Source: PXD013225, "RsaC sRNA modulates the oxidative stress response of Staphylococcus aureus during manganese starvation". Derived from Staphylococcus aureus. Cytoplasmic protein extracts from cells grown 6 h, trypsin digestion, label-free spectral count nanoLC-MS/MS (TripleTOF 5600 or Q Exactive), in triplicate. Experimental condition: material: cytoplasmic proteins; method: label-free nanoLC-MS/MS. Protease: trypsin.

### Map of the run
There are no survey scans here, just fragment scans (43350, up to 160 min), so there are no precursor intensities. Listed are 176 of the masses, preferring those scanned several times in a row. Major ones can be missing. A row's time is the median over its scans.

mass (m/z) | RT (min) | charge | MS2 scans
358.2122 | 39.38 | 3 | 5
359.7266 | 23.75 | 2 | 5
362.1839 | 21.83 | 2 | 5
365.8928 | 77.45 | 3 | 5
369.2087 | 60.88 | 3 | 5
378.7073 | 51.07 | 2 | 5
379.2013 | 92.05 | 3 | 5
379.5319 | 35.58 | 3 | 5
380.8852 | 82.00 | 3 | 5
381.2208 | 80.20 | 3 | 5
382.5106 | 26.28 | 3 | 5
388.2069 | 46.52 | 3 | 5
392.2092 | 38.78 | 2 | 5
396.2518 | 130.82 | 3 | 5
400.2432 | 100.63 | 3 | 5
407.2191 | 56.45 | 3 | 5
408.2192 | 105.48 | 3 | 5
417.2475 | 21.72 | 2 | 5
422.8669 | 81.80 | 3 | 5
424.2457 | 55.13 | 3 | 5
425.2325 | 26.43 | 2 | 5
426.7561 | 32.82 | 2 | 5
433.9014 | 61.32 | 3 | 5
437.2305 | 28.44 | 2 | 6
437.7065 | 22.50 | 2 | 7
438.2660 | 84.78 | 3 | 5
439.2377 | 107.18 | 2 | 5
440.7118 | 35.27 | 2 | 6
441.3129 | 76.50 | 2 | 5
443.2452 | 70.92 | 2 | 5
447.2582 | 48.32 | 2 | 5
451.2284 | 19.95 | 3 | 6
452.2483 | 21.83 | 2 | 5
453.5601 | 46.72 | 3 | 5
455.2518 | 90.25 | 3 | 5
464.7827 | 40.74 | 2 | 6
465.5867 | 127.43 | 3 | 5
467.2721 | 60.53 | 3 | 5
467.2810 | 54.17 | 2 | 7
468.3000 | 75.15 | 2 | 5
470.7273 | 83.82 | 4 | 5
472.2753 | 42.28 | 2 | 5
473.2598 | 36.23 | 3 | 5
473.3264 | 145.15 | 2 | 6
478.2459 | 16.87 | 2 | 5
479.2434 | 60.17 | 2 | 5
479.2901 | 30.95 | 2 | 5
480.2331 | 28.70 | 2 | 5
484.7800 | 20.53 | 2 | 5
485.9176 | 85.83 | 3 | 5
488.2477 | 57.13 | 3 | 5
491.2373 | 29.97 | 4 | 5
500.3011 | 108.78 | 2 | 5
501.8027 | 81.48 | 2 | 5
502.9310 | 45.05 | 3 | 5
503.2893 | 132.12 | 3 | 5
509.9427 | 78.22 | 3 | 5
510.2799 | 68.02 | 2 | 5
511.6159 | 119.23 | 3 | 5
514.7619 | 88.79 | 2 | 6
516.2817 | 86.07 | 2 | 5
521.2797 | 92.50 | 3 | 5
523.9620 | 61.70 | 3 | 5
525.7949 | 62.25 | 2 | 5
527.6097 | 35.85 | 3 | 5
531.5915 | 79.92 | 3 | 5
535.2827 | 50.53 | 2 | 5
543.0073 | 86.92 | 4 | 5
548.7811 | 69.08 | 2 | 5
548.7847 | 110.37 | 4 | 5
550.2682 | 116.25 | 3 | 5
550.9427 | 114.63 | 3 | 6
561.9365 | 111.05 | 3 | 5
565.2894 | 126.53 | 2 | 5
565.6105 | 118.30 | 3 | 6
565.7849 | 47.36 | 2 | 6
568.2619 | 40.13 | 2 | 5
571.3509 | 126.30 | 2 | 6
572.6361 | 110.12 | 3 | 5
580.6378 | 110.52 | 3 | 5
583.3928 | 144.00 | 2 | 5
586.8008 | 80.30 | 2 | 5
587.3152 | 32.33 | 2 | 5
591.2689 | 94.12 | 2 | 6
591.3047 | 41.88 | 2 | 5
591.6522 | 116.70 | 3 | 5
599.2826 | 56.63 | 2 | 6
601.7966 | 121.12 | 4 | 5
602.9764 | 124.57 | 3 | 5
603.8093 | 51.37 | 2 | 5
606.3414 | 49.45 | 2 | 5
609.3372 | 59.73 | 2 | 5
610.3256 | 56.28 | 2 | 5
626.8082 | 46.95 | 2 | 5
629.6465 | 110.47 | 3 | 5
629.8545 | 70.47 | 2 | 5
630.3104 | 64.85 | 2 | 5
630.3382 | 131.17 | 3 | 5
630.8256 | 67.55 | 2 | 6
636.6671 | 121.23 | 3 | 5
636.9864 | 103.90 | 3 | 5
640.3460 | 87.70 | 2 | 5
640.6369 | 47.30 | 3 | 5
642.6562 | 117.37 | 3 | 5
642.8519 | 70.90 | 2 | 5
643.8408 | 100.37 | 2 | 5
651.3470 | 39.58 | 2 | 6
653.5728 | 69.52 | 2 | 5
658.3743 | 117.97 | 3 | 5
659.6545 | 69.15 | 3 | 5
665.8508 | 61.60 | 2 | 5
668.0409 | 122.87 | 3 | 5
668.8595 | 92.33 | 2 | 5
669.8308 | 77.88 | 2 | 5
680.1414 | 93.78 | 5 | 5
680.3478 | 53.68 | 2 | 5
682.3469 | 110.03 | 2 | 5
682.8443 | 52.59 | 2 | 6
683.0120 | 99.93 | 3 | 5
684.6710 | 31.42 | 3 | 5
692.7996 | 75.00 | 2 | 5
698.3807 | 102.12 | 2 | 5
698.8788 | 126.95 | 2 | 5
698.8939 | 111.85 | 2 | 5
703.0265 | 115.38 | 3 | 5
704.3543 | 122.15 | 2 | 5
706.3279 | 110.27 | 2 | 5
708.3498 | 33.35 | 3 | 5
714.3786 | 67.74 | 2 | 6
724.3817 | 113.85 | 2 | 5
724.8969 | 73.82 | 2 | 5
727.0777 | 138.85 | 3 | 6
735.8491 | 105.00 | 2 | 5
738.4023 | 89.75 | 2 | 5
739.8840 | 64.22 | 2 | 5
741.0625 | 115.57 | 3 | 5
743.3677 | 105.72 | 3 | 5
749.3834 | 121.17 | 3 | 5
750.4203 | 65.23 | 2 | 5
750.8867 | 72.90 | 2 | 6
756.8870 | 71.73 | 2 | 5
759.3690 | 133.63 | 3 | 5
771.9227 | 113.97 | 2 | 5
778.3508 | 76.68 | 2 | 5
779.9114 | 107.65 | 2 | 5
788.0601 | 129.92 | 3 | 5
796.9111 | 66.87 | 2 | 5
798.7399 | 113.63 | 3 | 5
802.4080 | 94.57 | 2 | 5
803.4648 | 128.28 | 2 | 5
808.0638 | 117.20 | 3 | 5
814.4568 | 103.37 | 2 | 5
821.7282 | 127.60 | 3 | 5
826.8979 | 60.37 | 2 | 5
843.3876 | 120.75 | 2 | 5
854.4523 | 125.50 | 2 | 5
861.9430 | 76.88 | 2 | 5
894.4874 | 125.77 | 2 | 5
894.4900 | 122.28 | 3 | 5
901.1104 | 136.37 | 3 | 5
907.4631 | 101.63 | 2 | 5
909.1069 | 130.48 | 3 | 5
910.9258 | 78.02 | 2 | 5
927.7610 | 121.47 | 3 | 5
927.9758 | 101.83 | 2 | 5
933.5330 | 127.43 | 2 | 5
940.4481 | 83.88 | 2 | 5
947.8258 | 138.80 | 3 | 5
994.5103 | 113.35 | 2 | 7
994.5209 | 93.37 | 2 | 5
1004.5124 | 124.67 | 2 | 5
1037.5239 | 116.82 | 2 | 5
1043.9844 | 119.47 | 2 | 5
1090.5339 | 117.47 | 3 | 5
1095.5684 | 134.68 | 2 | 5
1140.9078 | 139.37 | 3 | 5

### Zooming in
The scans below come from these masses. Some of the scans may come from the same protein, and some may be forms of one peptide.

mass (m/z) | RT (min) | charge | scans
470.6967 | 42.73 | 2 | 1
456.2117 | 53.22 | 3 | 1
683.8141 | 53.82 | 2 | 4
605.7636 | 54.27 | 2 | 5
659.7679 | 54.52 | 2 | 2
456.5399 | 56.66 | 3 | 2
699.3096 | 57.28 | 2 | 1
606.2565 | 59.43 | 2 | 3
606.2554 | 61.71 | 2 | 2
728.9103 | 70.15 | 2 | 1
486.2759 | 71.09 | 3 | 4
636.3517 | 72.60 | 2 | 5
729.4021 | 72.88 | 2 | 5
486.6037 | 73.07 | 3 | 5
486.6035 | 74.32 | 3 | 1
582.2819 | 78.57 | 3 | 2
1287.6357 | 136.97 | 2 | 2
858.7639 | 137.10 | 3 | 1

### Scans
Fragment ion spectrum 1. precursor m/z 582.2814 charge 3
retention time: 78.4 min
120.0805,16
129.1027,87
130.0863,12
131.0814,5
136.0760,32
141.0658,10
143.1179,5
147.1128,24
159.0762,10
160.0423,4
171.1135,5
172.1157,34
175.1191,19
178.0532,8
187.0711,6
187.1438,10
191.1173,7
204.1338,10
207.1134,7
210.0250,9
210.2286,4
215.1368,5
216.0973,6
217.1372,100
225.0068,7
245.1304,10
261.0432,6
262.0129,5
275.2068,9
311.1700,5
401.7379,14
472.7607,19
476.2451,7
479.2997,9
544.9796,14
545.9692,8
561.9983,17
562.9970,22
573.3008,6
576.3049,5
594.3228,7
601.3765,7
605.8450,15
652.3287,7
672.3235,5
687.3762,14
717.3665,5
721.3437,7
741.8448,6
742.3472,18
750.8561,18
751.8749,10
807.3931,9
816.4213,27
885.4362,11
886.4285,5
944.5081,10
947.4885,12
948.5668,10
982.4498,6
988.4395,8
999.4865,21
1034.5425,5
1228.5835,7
Ions assigned:
147.11: y1 +K
275.21: y2 +K
479.30: y4 +GF
594.32: y5 +D
885.44: y7 +YQ
999.49: y8 +N
1228.58: y10 +TQ
750.86: y13++ +GTN
807.39: y14++ +L
245.13: b2 +ML
129.10: y1-H2O
130.09: y1-NH3
576.30: y5-H2O
982.45: y8-NH3
741.84: y13-H2O++
742.35: y13-NH3++
217.14: a2
120.08: immonium F
136.08: immonium Y
Match: MLGTNTQNYQDGFKK
Reliability: high
Could also be: none in contention
From: CDP-glycerol--glycerophosphate glycerophosphotransferase (ACR79_06145, A0A0D6GFY0)

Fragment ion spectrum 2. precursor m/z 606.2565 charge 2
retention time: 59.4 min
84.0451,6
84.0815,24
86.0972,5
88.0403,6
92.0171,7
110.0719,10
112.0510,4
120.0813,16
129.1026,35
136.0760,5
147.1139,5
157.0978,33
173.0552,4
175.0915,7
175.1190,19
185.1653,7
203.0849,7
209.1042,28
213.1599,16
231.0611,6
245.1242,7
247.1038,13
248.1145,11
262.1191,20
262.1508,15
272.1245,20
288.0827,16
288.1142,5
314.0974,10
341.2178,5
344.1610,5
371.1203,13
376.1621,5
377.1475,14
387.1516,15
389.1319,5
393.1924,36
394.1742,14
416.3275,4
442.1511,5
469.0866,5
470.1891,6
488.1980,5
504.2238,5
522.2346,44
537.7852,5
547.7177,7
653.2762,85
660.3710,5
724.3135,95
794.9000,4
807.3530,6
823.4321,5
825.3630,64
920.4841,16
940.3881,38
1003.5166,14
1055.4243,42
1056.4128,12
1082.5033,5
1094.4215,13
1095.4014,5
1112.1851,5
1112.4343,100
Ions assigned:
175.12: y1 +R
262.15: y2 +S
393.19: y3 +M
522.23: y4 +E
653.28: y5 +M
724.31: y6 +A
825.36: y7 +T
940.39: y8 +D
1055.42: y9 +N(+0.98)
1112.43: y10 +G
157.10: b2 +VG
272.12: b3 +N(+0.98)
387.15: b4 +D
488.20: b5 +T
245.12: y2-NH3
376.16: y3-NH3
504.22: y4-H2O
807.35: y7-H2O
1094.42: y10-H2O
1095.40: y10-NH3
547.72: y10-H2O++
470.19: b5-H2O
129.10: a2
173.06: int(GN(+0.98))
175.09: int(AM-CO)
203.08: int(AM)
231.06: int(N(+0.98)D)
288.08: int(GN(+0.98)D)
389.13: int(GN(+0.98)DT)
84.05: immonium E-H2O
88.04: immonium D
Match: VGN(+0.98)DTAMEMSR
Reliability: high
Could also be: none in contention
From: Cysteine synthase (cysK, P63870)

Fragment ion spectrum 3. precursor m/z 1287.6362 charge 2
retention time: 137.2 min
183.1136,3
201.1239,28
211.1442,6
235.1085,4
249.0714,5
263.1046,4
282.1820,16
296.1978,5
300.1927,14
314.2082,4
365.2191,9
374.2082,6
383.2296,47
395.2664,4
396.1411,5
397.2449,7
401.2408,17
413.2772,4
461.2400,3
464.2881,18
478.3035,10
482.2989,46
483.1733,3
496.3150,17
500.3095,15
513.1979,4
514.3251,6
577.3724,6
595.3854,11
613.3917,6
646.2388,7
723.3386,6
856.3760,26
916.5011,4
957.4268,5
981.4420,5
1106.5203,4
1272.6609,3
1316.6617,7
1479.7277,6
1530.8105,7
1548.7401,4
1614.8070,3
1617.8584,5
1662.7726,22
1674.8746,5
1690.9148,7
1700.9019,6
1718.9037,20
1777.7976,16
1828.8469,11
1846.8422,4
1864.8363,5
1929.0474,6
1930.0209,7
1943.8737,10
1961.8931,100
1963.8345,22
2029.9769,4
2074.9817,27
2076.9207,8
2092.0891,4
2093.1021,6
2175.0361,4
Ions assigned:
249.07: y2 +DD
396.14: y3 +F
483.17: y4 +S
646.24: y5 +Y
856.38: y7 +PL
957.43: y8 +T
1662.77: y14
1777.80: y15 +N(+0.98)
1864.84: y16 +S
1961.89: y17 +P
981.44: y17++
2074.98: y18 +L
201.12: b2 +TV
300.19: b3 +V
401.24: b4 +T
500.31: b5 +V
613.39: b6 +L
1530.81: b14
1617.86: b15 +S
1718.90: b16 +T
1929.05: b18 +PL
2092.09: b19 +Y
1846.84: y16-H2O
1943.87: y17-H2O
183.11: b2-H2O
282.18: b3-H2O
383.23: b4-H2O
482.30: b5-H2O
595.39: b6-H2O
1700.90: b16-H2O
1690.91: a16
211.14: int(LP)
235.11: int(SF)
263.10: int(FD)
296.20: int(TVL-H2O)
314.21: int(TVL)
374.21: int(PLY)
397.24: int(VLPS)
413.28: int(VTVL)
461.24: int(PLYS)
513.20: int(YSFD)
723.34: int(PLYSFD)
2093.10: b19 isotope
Match: TVVTVLPSN(+0.98)GERYLSTPLYSFDD
Reliability: high
Could also be: none in contention
From: Cysteine synthase (cysK, P63870)

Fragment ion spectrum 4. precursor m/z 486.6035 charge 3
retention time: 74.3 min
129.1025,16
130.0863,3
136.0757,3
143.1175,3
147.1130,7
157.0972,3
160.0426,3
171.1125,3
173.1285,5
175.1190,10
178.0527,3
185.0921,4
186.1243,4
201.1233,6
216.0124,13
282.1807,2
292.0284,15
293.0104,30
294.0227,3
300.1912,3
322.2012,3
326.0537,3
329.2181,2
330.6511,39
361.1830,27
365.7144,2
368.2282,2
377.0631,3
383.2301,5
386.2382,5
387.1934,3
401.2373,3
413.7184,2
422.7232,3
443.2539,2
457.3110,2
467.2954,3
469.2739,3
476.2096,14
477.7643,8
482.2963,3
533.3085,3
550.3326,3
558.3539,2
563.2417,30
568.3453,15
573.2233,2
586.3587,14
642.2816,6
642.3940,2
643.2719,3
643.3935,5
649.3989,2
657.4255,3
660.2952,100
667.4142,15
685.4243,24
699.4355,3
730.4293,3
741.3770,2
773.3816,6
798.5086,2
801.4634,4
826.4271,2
Ions assigned:
175.12: y1 +R
361.18: y3 +GE
476.21: y4 +N(+0.98)
563.24: y5 +S
660.30: y6 +P
330.65: y6++
773.38: y7 +L
387.19: y7++
186.12: b2 +GK
386.24: b4 +TV
586.36: b6 +VT
685.42: b7 +V
798.51: b8 +L
642.28: y6-H2O
643.27: y6-NH3
368.23: b4-H2O
467.30: b5-H2O
568.35: b6-H2O
667.41: b7-H2O
657.43: a7
157.10: int(PS-CO)
173.13: int(TV-CO)
185.09: int(PS)
201.12: int(TV)
282.18: int(TVV-H2O)
300.19: int(TVV)
329.22: int(KTV)
401.24: int(TVVT)
Match: GKTVVTVLPSN(+0.98)GER
Reliability: high
Could also be: none in contention
From: Cysteine synthase (cysK, P63870)

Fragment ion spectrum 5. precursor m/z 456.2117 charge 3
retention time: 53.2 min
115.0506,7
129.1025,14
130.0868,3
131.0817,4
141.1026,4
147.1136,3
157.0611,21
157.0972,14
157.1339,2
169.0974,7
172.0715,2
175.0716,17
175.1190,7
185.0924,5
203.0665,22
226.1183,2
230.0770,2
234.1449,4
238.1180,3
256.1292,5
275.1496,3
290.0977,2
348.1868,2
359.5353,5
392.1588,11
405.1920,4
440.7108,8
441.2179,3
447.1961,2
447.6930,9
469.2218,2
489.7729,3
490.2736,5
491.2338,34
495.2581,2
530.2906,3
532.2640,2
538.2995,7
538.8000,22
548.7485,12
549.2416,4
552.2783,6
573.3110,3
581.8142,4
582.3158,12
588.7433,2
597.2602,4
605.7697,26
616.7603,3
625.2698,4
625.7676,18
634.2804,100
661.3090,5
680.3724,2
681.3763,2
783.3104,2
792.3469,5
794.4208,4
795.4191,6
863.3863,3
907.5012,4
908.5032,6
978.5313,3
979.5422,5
Ions assigned:
175.12: y1 +R
275.15: y4++ +MSR
405.19: y6++ +ME
440.71: y7++ +A
491.23: y8++ +T
548.75: y9++ +D
605.77: y10++ +N
634.28: y11++ +G
157.10: b2 +VG
532.26: y4-NH3
661.31: y5-NH3
792.35: y6-NH3
863.39: y7-NH3
597.26: y10-NH3++
625.27: y11-H2O++
625.77: y11-NH3++
129.10: a2
172.07: int(GN)
230.08: int(ND)
Match: VGNDTAMEMSRR
Reliability: high
Could also be: none in contention
From: Cysteine synthase (cysK, P63870)
Looks chimeric with: SDSPALNKGFNSK, charge 3, m/z 455.57; its peaks: y1 147.11, b2 203.07, y2 234.14, b3 290.10, y3 348.19, y4 495.26, y5 552.28, y6 680.37, y7 794.42, y8 907.50, y9 978.53

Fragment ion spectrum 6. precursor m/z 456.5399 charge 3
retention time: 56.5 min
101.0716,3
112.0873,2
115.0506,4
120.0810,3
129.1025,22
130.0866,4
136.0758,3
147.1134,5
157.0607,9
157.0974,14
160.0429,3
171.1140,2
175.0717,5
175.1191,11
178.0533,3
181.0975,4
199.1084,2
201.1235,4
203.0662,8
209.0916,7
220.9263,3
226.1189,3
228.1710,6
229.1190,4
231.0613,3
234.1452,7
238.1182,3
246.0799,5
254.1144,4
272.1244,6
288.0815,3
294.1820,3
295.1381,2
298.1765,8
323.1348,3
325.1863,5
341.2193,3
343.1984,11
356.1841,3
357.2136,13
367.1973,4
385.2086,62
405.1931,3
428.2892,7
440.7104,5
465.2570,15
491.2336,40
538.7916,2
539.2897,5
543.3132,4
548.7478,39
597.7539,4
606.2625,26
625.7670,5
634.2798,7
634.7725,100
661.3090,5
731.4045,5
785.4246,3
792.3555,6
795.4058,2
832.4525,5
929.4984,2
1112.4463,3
Compared with scan 5, the neutral mass is about 0.98 Da heavier. The peaks in common include that scan's b2, y1, y6++, y7++, y8++ and y9++. Moved by the same mass, divided by the ion's charge: scan 5's y10++ to 606.26, y11++ to 634.77.
Ions assigned:
175.12: y1 +R
405.19: y6++
440.71: y7++ +A
491.23: y8++ +T
548.75: y9++ +D
606.26: y10++ +N(+0.98)
634.77: y11++ +G
157.10: b2 +VG
272.12: b3 +N(+0.98)
661.31: y5-NH3
792.36: y6-NH3
597.75: y10-NH3++
625.77: y11-H2O++
254.11: b3-H2O
129.10: a2
203.07: int(N(+0.98)D-CO)
231.06: int(N(+0.98)D)
288.08: int(GN(+0.98)D)
112.09: immonium R-NH3
Match: VGN(+0.98)DTAMEMSRR
Reliability: high
Could also be: none in contention
From: Cysteine synthase (cysK, P63870)

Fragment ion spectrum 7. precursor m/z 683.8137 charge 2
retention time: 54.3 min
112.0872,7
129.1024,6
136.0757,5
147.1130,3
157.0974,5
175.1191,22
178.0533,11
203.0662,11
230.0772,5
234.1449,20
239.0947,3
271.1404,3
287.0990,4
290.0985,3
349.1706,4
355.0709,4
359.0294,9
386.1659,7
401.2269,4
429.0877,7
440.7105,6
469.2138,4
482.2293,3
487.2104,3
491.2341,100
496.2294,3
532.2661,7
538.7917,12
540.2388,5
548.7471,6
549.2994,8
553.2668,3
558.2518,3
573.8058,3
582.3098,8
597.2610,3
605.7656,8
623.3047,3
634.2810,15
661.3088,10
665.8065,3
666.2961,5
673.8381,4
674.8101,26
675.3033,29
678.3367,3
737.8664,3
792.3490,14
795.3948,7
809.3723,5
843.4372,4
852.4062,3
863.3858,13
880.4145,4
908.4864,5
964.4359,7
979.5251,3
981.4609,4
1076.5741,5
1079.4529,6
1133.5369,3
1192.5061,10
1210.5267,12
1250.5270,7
The same neutral mass as scan 5, at another charge. Recurring here: that scan's b2, y1, y7++, y8++, y9++, y10++ and y11++.
Ions assigned:
175.12: y1 +R
549.30: y4 +MSR
678.34: y5 +E
809.37: y6 +M
880.41: y7 +A
440.71: y7++
981.46: y8 +T
491.23: y8++
548.75: y9++ +D
1210.53: y10 +N
605.77: y10++
634.28: y11++ +G
157.10: b2 +VG
271.14: b3 +N
386.17: b4 +D
487.21: b5 +T
558.25: b6 +A
1192.51: b11
401.23: y3-NH3
532.27: y4-NH3
661.31: y5-NH3
792.35: y6-NH3
863.39: y7-NH3
964.44: y8-NH3
482.23: y8-H2O++
1079.45: y9-NH3
597.26: y10-NH3++
1250.53: y11-NH3
540.24: b6-H2O
129.10: a2
674.81: precursor-H2O++
675.30: precursor-NH3++
230.08: int(ND)
287.10: int(GND)
112.09: immonium R-NH3
Match: VGNDTAMEMSRR
Reliability: high
Could also be: none in contention
From: Cysteine synthase (cysK, P63870)

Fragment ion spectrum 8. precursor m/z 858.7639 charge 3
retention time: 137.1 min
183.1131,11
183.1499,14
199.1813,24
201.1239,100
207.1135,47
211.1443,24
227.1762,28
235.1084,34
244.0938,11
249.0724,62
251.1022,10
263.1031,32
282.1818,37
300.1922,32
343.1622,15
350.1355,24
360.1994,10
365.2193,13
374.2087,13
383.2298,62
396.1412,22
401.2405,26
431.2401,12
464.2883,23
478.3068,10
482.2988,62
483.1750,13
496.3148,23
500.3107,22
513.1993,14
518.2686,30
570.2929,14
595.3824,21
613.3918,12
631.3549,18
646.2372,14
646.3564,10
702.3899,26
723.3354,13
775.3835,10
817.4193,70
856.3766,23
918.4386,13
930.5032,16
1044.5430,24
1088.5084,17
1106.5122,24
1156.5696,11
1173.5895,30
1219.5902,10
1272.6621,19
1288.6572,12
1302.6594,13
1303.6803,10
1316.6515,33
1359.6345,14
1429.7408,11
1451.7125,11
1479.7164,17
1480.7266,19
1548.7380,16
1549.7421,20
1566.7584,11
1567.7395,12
Ions assigned:
249.07: y2 +DD
396.14: y3 +F
483.18: y4 +S
646.24: y5 +Y
856.38: y7 +PL
201.12: b2 +TV
300.19: b3 +V
401.24: b4 +T
500.31: b5 +V
613.39: b6 +L
183.11: b2-H2O
282.18: b3-H2O
383.23: b4-H2O
482.30: b5-H2O
595.38: b6-H2O
350.14: int(SFD)
374.21: int(PLY)
513.20: int(YSFD)
723.34: int(PLYSFD)
Match: TVVTVLPSNGERYLSTPLYSFDD as its M+1 isotope
Reliability: medium
Could also be: TVVTVLPSN(+0.98)GERYLSTPLYSFDD [very low]
From: Cysteine synthase (cysK, P63870)

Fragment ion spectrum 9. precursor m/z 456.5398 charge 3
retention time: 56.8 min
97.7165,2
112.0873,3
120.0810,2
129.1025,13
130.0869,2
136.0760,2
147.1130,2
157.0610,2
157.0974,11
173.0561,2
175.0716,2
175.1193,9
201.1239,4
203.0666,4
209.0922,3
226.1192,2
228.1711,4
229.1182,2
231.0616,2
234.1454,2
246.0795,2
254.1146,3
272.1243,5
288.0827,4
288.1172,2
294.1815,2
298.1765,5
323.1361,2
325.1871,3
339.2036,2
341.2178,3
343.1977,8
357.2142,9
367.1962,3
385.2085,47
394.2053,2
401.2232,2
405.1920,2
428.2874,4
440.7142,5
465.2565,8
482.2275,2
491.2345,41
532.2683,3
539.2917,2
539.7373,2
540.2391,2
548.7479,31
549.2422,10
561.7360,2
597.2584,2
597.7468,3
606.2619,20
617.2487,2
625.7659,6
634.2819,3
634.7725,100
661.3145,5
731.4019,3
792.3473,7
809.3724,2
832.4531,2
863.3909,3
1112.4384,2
The same precursor as scan 6 and at about the same time. Recurring here: that scan's b3, y1, y6++, y7++, y8++, y9++, y10++ and y11++.
Ions assigned:
175.12: y1 +R
809.37: y6
405.19: y6++
440.71: y7++ +A
491.23: y8++ +T
548.75: y9++ +D
606.26: y10++ +N(+0.98)
634.77: y11++ +G
157.10: b2 +VG
272.12: b3 +N(+0.98)
401.22: y3-NH3
532.27: y4-NH3
661.31: y5-NH3
792.35: y6-NH3
863.39: y7-NH3
482.23: y8-H2O++
539.74: y9-H2O++
540.24: y9-NH3++
597.75: y10-NH3++
625.77: y11-H2O++
254.11: b3-H2O
129.10: a2
173.06: int(GN(+0.98))
203.07: int(N(+0.98)D-CO)
231.06: int(N(+0.98)D)
288.08: int(GN(+0.98)D)
288.12: int(DTA)
112.09: immonium R-NH3
Match: VGN(+0.98)DTAMEMSRR
Reliability: high
Could also be: none in contention
From: Cysteine synthase (cysK, P63870)

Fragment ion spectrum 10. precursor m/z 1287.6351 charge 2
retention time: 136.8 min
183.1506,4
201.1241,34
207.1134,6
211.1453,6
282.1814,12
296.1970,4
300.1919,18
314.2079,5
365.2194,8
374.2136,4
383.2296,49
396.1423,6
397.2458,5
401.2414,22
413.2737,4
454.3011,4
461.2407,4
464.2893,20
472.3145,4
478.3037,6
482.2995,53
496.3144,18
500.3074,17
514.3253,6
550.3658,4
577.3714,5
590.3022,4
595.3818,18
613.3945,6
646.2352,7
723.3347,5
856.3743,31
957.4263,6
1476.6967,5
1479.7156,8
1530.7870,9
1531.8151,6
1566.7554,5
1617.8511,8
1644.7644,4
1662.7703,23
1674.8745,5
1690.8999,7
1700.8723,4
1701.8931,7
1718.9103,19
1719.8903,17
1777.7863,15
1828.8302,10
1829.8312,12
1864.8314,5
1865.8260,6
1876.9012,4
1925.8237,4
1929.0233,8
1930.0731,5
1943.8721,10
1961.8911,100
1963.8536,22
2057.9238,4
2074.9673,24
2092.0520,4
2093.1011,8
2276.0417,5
Same precursor as scan 3 and at about the same time. The peaks in common include scan 3's y5, y7, y8, y14, y15, y16, y17 and y18.
Ions assigned:
396.14: y3 +FDD
646.24: y5 +YS
856.37: y7 +PL
957.43: y8 +T
1476.70: y12
1662.77: y14 +GE
1777.79: y15 +N(+0.98)
1864.83: y16 +S
1961.89: y17 +P
2074.97: y18 +L
201.12: b2 +TV
300.19: b3 +V
401.24: b4 +T
500.31: b5 +V
613.39: b6 +L
1617.85: b15
1718.91: b16 +T
1929.02: b18 +PL
1644.76: y14-H2O
1943.87: y17-H2O
2057.92: y18-NH3
282.18: b3-H2O
383.23: b4-H2O
482.30: b5-H2O
595.38: b6-H2O
1700.87: b16-H2O
1701.89: b16-NH3
472.31: a5
1690.90: a16
183.15: int(LP-CO)
211.15: int(LP)
296.20: int(TVL-H2O)
314.21: int(TVL)
397.25: int(VLPS)
461.24: int(PLYS)
723.33: int(PLYSFD)
1865.83: y16 isotope
Match: TVVTVLPSN(+0.98)GERYLSTPLYSFDD
Reliability: high
Could also be: none in contention
From: Cysteine synthase (cysK, P63870)

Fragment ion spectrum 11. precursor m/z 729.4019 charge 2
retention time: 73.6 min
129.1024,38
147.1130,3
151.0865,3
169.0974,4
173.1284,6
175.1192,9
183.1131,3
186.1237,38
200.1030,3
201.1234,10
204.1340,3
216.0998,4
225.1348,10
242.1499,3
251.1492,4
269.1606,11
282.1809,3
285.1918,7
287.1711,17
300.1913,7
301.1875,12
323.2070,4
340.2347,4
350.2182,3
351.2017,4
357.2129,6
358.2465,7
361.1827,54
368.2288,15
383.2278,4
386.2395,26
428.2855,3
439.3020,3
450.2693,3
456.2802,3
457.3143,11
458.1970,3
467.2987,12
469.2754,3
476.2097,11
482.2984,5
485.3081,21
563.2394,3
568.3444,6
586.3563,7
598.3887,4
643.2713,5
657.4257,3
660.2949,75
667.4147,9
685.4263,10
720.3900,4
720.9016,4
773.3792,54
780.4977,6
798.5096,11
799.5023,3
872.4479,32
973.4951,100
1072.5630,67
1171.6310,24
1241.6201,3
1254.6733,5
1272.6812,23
The same neutral mass as scan 4, at another charge. The peaks in common include that scan's b7, b8, y1, y3, y4, y5, y6 and y7.
Ions assigned:
175.12: y1 +R
361.18: y3 +GE
476.21: y4 +N(+0.98)
563.24: y5 +S
660.29: y6 +P
773.38: y7 +L
872.45: y8 +V
973.50: y9 +T
1072.56: y10 +V
1171.63: y11 +V
1272.68: y12 +T
186.12: b2 +GK
287.17: b3 +T
386.24: b4 +V
485.31: b5 +V
586.36: b6 +T
685.43: b7 +V
798.51: b8 +L
458.20: y4-H2O
643.27: y6-NH3
1254.67: y12-H2O
169.10: b2-NH3
269.16: b3-H2O
368.23: b4-H2O
467.30: b5-H2O
568.34: b6-H2O
667.41: b7-H2O
780.50: b8-H2O
358.25: a4
457.31: a5
657.43: a7
720.39: precursor-H2O++
173.13: int(TV-CO)
183.11: int(TV-H2O)
201.12: int(TV)
282.18: int(TVV-H2O)
300.19: int(TVV)
428.29: int(KTVV)
Match: GKTVVTVLPSN(+0.98)GER
Reliability: high
Could also be: none in contention
From: Cysteine synthase (cysK, P63870)

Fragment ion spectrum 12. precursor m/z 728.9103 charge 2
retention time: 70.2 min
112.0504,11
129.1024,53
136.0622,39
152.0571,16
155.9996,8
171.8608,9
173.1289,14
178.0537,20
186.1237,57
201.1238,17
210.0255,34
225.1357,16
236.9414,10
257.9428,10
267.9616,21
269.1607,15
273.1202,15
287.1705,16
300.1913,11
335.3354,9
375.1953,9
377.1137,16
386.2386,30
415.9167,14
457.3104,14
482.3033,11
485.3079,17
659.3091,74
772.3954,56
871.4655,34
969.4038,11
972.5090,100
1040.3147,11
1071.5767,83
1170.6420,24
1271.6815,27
Against scan 4, the neutral mass is about 0.98 Da lighter. Shared peaks include that scan's b2 and b4. Moved by the same mass: that scan's y6 to 659.31, y7 to 772.40.
Ions assigned:
659.31: y6
772.40: y7 +L
871.47: y8 +V
972.51: y9 +T
1071.58: y10 +V
1170.64: y11 +V
1271.68: y12 +T
186.12: b2 +GK
287.17: b3 +T
386.24: b4 +V
485.31: b5 +V
269.16: b3-H2O
457.31: a5
173.13: int(TV-CO)
201.12: int(TV)
300.19: int(TVV)
Match: GKTVVTVLPSNGER
Reliability: high
Could also be: none in contention
From: Cysteine synthase (cysK, P63870)

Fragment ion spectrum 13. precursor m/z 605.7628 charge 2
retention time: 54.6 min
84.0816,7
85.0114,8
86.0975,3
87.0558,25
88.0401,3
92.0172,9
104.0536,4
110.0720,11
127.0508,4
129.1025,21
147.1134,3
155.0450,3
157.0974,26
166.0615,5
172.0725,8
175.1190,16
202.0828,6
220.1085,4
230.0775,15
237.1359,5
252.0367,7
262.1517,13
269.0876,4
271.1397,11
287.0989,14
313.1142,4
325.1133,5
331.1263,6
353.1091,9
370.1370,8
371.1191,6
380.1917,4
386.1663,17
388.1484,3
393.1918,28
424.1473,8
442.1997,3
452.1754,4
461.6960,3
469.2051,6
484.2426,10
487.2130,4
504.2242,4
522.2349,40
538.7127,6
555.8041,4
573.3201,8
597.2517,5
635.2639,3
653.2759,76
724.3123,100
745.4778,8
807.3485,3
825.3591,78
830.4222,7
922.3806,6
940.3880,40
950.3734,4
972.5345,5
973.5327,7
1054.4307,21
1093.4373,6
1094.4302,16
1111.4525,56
Relative to scan 2, the neutral mass is about 0.99 Da lighter. Shared peaks include scan 2's y1, y2, y3, y4, y5, y6, y7 and y8. Shifted by that mass: scan 2's b3 to 271.14, b4 to 386.17, b5 to 487.21, y9 to 1054.43, y10 to 1111.45.
Ions assigned:
175.12: y1 +R
262.15: y2 +S
393.19: y3 +M
522.23: y4 +E
653.28: y5 +M
724.31: y6 +A
825.36: y7 +T
940.39: y8 +D
1054.43: y9 +N
1111.45: y10 +G
157.10: b2 +VG
271.14: b3 +N
386.17: b4 +D
487.21: b5 +T
504.22: y4-H2O
635.26: y5-H2O
807.35: y7-H2O
922.38: y8-H2O
461.70: y8-H2O++
1093.44: y10-H2O
1094.43: y10-NH3
469.21: b5-H2O
129.10: a2
597.25: precursor-NH3++
172.07: int(GN)
202.08: int(ND-CO)
230.08: int(ND)
287.10: int(GND)
313.11: int(NDT-H2O)
331.13: int(NDT)
388.15: int(GNDT)
87.06: immonium N
88.04: immonium D
104.05: immonium M
Match: VGNDTAMEMSR
Reliability: high
Could also be: none in contention
From: Cysteine synthase (cysK, P63870)

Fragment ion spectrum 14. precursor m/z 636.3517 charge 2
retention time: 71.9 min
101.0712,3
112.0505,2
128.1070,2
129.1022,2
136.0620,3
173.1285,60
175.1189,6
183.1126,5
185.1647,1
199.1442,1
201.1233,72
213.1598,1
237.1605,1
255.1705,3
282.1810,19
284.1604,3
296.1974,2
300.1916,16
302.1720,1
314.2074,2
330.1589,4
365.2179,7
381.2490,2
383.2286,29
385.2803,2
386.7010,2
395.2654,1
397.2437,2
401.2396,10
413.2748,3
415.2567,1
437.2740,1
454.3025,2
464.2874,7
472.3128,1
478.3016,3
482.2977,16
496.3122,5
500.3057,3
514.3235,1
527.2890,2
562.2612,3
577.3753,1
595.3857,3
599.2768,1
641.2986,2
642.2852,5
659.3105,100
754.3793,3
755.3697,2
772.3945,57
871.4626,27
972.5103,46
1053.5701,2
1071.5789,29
Against scan 12, the neutral mass is about 185.12 Da lighter. Shared peaks include scan 12's y6, y7, y8, y9 and y10. Moved by the same mass: that scan's b4 to 201.12 (b2 here), b5 to 300.19 (b3 here).
Ions assigned:
175.12: y1 +R
562.26: y5
659.31: y6 +P
330.16: y6++
772.39: y7 +L
386.70: y7++
871.46: y8 +V
972.51: y9 +T
1071.58: y10 +V
201.12: b2 +TV
300.19: b3 +V
401.24: b4 +T
500.31: b5 +V
641.30: y6-H2O
642.29: y6-NH3
754.38: y7-H2O
755.37: y7-NH3
1053.57: y10-H2O
527.29: y10-H2O++
183.11: b2-H2O
282.18: b3-H2O
383.23: b4-H2O
482.30: b5-H2O
595.39: b6-H2O
173.13: a2
472.31: a5
185.16: int(VL-CO)
199.14: int(VV)
213.16: int(VL)
296.20: int(TVL-H2O)
314.21: int(TVL)
397.24: int(VLPS)
413.27: int(VTVL)
Match: TVVTVLPSNGER
Reliability: high
Could also be: none in contention
From: Cysteine synthase (cysK, P63870)

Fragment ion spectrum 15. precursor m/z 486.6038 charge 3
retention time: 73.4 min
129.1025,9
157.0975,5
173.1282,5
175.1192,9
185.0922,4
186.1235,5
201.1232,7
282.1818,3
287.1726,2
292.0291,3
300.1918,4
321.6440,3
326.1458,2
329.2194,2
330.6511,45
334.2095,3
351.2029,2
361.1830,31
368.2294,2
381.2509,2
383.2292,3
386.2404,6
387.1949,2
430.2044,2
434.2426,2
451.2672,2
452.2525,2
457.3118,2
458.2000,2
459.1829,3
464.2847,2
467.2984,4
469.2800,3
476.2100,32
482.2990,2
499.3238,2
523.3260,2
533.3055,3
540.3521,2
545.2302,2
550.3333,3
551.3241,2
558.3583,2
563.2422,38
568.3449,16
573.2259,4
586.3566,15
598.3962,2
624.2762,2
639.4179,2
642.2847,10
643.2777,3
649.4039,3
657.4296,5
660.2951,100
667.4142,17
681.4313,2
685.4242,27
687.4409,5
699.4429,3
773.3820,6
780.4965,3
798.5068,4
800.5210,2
The same neutral mass as scan 11, in a different charge state and at about the same time. Recurring here: that scan's b7, b8, y1, y3, y4, y5, y6 and y7.
Ions assigned:
175.12: y1 +R
361.18: y3 +GE
476.21: y4 +N(+0.98)
563.24: y5 +S
660.30: y6 +P
330.65: y6++
773.38: y7 +L
387.19: y7++
186.12: b2 +GK
287.17: b3 +T
386.24: b4 +V
586.36: b6 +VT
685.42: b7 +V
798.51: b8 +L
458.20: y4-H2O
459.18: y4-NH3
545.23: y5-H2O
642.28: y6-H2O
321.64: y6-H2O++
368.23: b4-H2O
467.30: b5-H2O
568.34: b6-H2O
667.41: b7-H2O
334.21: b7-H2O++
780.50: b8-H2O
558.36: a6
657.43: a7
157.10: int(PS-CO)
173.13: int(TV-CO)
185.09: int(PS)
201.12: int(TV)
282.18: int(TVV-H2O)
300.19: int(TVV)
329.22: int(KTV)
Match: GKTVVTVLPSN(+0.98)GER
Reliability: high
Could also be: none in contention
From: Cysteine synthase (cysK, P63870)

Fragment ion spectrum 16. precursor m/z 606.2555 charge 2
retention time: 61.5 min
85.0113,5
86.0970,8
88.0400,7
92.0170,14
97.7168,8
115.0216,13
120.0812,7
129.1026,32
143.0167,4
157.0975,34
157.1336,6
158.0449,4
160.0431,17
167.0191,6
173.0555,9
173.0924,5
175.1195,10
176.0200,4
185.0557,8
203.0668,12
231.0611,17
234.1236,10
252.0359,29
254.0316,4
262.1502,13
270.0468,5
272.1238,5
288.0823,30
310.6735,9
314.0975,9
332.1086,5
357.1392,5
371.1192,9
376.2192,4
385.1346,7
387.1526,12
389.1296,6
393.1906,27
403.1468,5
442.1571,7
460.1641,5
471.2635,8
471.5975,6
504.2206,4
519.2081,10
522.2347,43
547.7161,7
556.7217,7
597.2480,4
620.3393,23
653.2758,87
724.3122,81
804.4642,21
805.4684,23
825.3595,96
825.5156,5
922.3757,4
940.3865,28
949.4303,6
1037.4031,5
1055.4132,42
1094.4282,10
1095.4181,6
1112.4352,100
Same precursor as scan 2, but 2 min later. Recurring here: scan 2's y3, y4, y5, y6, y7, y8, y9 and y10.
Ions assigned:
175.12: y1 +R
262.15: y2 +S
393.19: y3 +M
522.23: y4 +E
653.28: y5 +M
724.31: y6 +A
825.36: y7 +T
940.39: y8 +D
1055.41: y9 +N(+0.98)
1112.44: y10 +G
556.72: y10++
157.10: b2 +VG
272.12: b3 +N(+0.98)
387.15: b4 +D
504.22: y4-H2O
922.38: y8-H2O
519.21: y9-H2O++
1094.43: y10-H2O
1095.42: y10-NH3
547.72: y10-H2O++
129.10: a2
597.25: precursor-H2O++
173.06: int(GN(+0.98))
173.09: int(TA)
203.07: int(N(+0.98)D-CO)
231.06: int(N(+0.98)D)
288.08: int(GN(+0.98)D)
314.10: int(N(+0.98)DT-H2O)
332.11: int(N(+0.98)DT)
389.13: int(GN(+0.98)DT)
403.15: int(N(+0.98)DTA)
88.04: immonium D
Match: VGN(+0.98)DTAMEMSR
Reliability: high
Could also be: none in contention
From: Cysteine synthase (cysK, P63870)

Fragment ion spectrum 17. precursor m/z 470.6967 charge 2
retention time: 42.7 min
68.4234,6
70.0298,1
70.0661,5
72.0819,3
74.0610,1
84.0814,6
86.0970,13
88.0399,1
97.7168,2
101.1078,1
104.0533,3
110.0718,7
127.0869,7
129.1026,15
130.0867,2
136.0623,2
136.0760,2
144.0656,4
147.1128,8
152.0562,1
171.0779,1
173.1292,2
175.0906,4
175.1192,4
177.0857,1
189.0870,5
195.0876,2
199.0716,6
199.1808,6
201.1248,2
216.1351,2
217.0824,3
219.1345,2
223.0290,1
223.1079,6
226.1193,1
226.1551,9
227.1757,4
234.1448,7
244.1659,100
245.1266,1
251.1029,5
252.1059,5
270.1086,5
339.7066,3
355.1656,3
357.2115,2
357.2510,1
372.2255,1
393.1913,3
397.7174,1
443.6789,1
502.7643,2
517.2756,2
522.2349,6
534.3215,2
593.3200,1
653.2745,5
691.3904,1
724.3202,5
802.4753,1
Against scan 13, the neutral mass is about 270.13 Da lighter. The peaks in common include that scan's y1, y3, y4 and y5. Moved by the same mass: scan 13's b5 to 217.08 (b2 here).
Ions assigned:
175.12: y1 +R
393.19: y3 +MS
522.23: y4 +E
653.27: y5 +M
217.08: b2 +DT
245.13: y2-NH3
199.07: b2-H2O
270.11: b3-H2O
88.04: a1
189.09: a2
74.06: immonium T
104.05: immonium M
Match: DTAMEMSR
Reliability: fairly high
Could also be: none in contention
From: Cysteine synthase (cysK, P63870)

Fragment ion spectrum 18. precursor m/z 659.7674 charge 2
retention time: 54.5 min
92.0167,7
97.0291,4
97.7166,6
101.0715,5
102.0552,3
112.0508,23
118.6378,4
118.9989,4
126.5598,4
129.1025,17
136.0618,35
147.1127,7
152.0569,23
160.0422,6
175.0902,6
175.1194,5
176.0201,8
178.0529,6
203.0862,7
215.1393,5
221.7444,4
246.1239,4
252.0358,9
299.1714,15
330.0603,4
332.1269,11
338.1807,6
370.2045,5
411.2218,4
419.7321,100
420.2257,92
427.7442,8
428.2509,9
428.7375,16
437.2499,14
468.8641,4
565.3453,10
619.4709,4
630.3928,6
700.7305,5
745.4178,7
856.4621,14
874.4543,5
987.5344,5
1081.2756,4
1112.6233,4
Ions assigned: nothing assigned
Match: unknown

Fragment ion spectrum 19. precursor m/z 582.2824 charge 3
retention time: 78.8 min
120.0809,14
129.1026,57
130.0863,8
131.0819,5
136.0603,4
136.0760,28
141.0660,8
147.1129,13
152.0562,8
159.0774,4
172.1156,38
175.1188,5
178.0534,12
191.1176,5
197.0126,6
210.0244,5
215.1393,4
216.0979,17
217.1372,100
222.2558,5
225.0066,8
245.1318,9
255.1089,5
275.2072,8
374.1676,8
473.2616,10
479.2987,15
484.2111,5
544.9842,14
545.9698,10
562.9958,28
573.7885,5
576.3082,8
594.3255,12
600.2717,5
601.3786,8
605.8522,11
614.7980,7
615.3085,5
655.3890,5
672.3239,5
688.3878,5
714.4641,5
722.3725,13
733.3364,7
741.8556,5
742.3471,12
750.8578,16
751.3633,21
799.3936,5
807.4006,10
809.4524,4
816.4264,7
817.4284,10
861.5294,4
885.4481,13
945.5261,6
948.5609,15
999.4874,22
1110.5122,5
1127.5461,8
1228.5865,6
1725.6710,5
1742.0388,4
Same precursor as scan 1 and at about the same time. Shared peaks include that scan's y2, y4, y5, y7, y8, y10, y13++ and y14++.
Ions assigned:
147.11: y1 +K
275.21: y2 +K
479.30: y4 +GF
594.33: y5 +D
885.45: y7 +YQ
999.49: y8 +N
1127.55: y9 +Q
1228.59: y10 +T
614.80: y10++
750.86: y13++ +GTN
807.40: y14++ +L
245.13: b2 +ML
129.10: y1-H2O
130.09: y1-NH3
576.31: y5-H2O
1110.51: y9-NH3
741.86: y13-H2O++
742.35: y13-NH3++
217.14: a2
131.08: int(GT-CO)
141.07: int(GT-H2O)
159.08: int(GT)
216.10: int(TN)
374.17: int(GTNT)
120.08: immonium F
136.08: immonium Y
751.36: y13++ isotope
Match: MLGTNTQNYQDGFKK
Reliability: high
Could also be: none in contention
From: CDP-glycerol--glycerophosphate glycerophosphotransferase (ACR79_06145, A0A0D6GFY0)

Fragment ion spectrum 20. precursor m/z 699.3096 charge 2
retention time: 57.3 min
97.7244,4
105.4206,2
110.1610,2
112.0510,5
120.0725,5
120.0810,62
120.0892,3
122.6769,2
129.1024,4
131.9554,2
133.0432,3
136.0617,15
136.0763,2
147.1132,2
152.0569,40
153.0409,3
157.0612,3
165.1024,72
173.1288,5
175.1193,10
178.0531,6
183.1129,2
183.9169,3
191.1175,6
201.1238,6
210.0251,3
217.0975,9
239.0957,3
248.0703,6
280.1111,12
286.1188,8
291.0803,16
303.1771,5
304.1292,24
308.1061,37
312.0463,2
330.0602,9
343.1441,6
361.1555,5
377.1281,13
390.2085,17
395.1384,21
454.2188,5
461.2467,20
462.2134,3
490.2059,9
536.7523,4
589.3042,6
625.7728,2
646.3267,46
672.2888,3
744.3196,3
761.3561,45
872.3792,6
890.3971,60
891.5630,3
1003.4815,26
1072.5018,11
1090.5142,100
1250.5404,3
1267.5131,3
Ions assigned:
175.12: y1 +R
303.18: y2 +Q
390.21: y3 +S
461.25: y4 +A
589.30: y5 +Q
646.33: y6 +G
761.36: y7 +D
890.40: y8 +E
1003.48: y9 +L
1090.51: y10 +S
1250.54: y11 +C(+57.02)
625.77: y11++
308.11: b2 +FC(+57.02)
395.14: b3 +S
744.32: y7-NH3
872.38: y8-H2O
1072.50: y10-H2O
536.75: y10-H2O++
377.13: b3-H2O
280.11: a2
173.13: int(SL-CO)
183.11: int(SL-H2O)
201.12: int(SL)
248.07: int(C(+57.02)S)
343.14: int(C(+57.02)SL-H2O)
361.16: int(C(+57.02)SL)
120.08: immonium F
133.04: immonium C(cam)
Match: FC(+57.02)SLEDGQASQR
Reliability: high
Could also be: none in contention
From: CDP-glycerol--glycerophosphate glycerophosphotransferase (ACR79_06145, A0A0D6GFY0)

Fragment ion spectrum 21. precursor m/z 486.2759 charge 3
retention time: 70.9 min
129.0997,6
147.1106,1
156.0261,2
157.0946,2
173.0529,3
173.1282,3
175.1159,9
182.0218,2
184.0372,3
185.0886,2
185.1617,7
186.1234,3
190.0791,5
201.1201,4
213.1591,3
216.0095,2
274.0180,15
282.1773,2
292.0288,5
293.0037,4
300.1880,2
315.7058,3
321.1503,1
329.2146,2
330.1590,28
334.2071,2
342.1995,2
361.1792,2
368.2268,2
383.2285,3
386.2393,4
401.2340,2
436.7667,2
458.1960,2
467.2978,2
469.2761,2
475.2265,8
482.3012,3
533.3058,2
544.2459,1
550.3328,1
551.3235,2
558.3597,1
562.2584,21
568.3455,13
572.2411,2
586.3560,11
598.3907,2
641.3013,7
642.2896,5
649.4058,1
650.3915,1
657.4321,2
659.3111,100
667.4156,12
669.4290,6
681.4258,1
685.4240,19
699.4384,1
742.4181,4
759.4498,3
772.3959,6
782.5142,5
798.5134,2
Same neutral mass as scan 12, at another charge. Shared peaks include that scan's b2, b4, y6 and y7.
Ions assigned:
361.18: y3 +GER
475.23: y4 +N
562.26: y5 +S
659.31: y6 +P
330.16: y6++
772.40: y7 +L
186.12: b2 +GK
386.24: b4 +TV
586.36: b6 +VT
685.42: b7 +V
798.51: b8 +L
458.20: y4-NH3
544.25: y5-H2O
641.30: y6-H2O
642.29: y6-NH3
321.15: y6-H2O++
368.23: b4-H2O
467.30: b5-H2O
568.35: b6-H2O
667.42: b7-H2O
334.21: b7-H2O++
558.36: a6
657.43: a7
213.16: int(VL)
Match: GKTVVTVLPSNGER
Reliability: high
Could also be: none in contention
From: Cysteine synthase (cysK, P63870)

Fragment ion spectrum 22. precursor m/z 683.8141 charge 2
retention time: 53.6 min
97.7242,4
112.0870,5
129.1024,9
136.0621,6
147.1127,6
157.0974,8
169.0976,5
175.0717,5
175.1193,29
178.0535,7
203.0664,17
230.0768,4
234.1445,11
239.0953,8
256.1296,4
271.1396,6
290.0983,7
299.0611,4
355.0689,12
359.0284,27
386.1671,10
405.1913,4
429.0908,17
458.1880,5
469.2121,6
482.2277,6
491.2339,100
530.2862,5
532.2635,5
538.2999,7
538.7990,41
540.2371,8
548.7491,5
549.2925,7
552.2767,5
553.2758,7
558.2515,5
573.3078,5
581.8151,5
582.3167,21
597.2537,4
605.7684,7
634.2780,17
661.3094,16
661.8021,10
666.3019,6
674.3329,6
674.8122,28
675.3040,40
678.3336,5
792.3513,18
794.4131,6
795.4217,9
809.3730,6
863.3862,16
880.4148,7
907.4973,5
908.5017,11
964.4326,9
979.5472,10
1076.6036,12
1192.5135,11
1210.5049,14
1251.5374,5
Same neutral mass as scan 5, in a different charge state and at about the same time. Recurring here: that scan's b2, y1, y6++, y8++, y9++, y10++ and y11++.
Ions assigned:
175.12: y1 +R
549.29: y4 +MSR
678.33: y5 +E
809.37: y6 +M
405.19: y6++
880.41: y7 +A
491.23: y8++ +T
548.75: y9++ +D
605.77: y10++ +N
634.28: y11++ +G
157.10: b2 +VG
271.14: b3 +N
386.17: b4 +D
558.25: b6 +TA
1192.51: b11
532.26: y4-NH3
661.31: y5-NH3
792.35: y6-NH3
863.39: y7-NH3
964.43: y8-NH3
482.23: y8-H2O++
597.25: y10-NH3++
540.24: b6-H2O
129.10: a2
674.81: precursor-H2O++
675.30: precursor-NH3++
230.08: int(ND)
112.09: immonium R-NH3
Match: VGNDTAMEMSRR
Reliability: high
Could also be: none in contention
From: Cysteine synthase (cysK, P63870)
Looks chimeric with: SDSPALNKGFNSK, charge 2, m/z 682.84; its peaks: y1 147.11, b2 203.07, y2 234.14, b3 290.10, b5 458.19, y5 552.28, y7 794.41, y8 907.50

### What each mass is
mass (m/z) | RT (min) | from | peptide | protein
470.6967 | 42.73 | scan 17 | DTAMEMSR | cysK
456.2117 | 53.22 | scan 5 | VGNDTAMEMSRR | cysK
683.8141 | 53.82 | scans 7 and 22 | VGNDTAMEMSRR | cysK
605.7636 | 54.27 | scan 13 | VGNDTAMEMSR | cysK
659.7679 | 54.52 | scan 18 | unknown | -
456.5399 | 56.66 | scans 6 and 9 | VGN(+0.98)DTAMEMSRR | cysK
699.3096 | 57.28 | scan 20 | FC(+57.02)SLEDGQASQR | CDP-glycerol--glycerophosphate glycerophosphotransferase (A0A0D6GFY0)
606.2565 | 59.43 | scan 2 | VGN(+0.98)DTAMEMSR | cysK
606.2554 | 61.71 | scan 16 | VGN(+0.98)DTAMEMSR | cysK
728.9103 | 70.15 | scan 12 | GKTVVTVLPSNGER | cysK
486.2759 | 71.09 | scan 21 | GKTVVTVLPSNGER | cysK
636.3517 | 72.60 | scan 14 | TVVTVLPSNGER | cysK
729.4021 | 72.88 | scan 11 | GKTVVTVLPSN(+0.98)GER | cysK
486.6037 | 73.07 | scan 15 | GKTVVTVLPSN(+0.98)GER | cysK
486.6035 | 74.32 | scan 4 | GKTVVTVLPSN(+0.98)GER | cysK
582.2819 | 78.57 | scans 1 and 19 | MLGTNTQNYQDGFKK | CDP-glycerol--glycerophosphate glycerophosphotransferase (A0A0D6GFY0)
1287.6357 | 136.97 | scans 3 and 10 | TVVTVLPSN(+0.98)GERYLSTPLYSFDD | cysK
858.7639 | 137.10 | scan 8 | TVVTVLPSNGERYLSTPLYSFDD as its M+1 isotope (uncertain) | cysK

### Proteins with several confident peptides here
- Scans 1, 19 and 20: 2 peptides of CDP-glycerol--glycerophosphate glycerophosphotransferase (ACR79_06145, A0A0D6GFY0). These scans cover residues 135-149 and 371-382 of its 389 residues.
- Scans 2, 3, 4, 5, 6, 7, 8, 9, 10, 11, 12, 13, 14, 15, 16, 17, 21 and 22: 6 peptides of Cysteine synthase (cysK, P63870). These scans cover residues 245-256 and 286-310 of its 310 residues.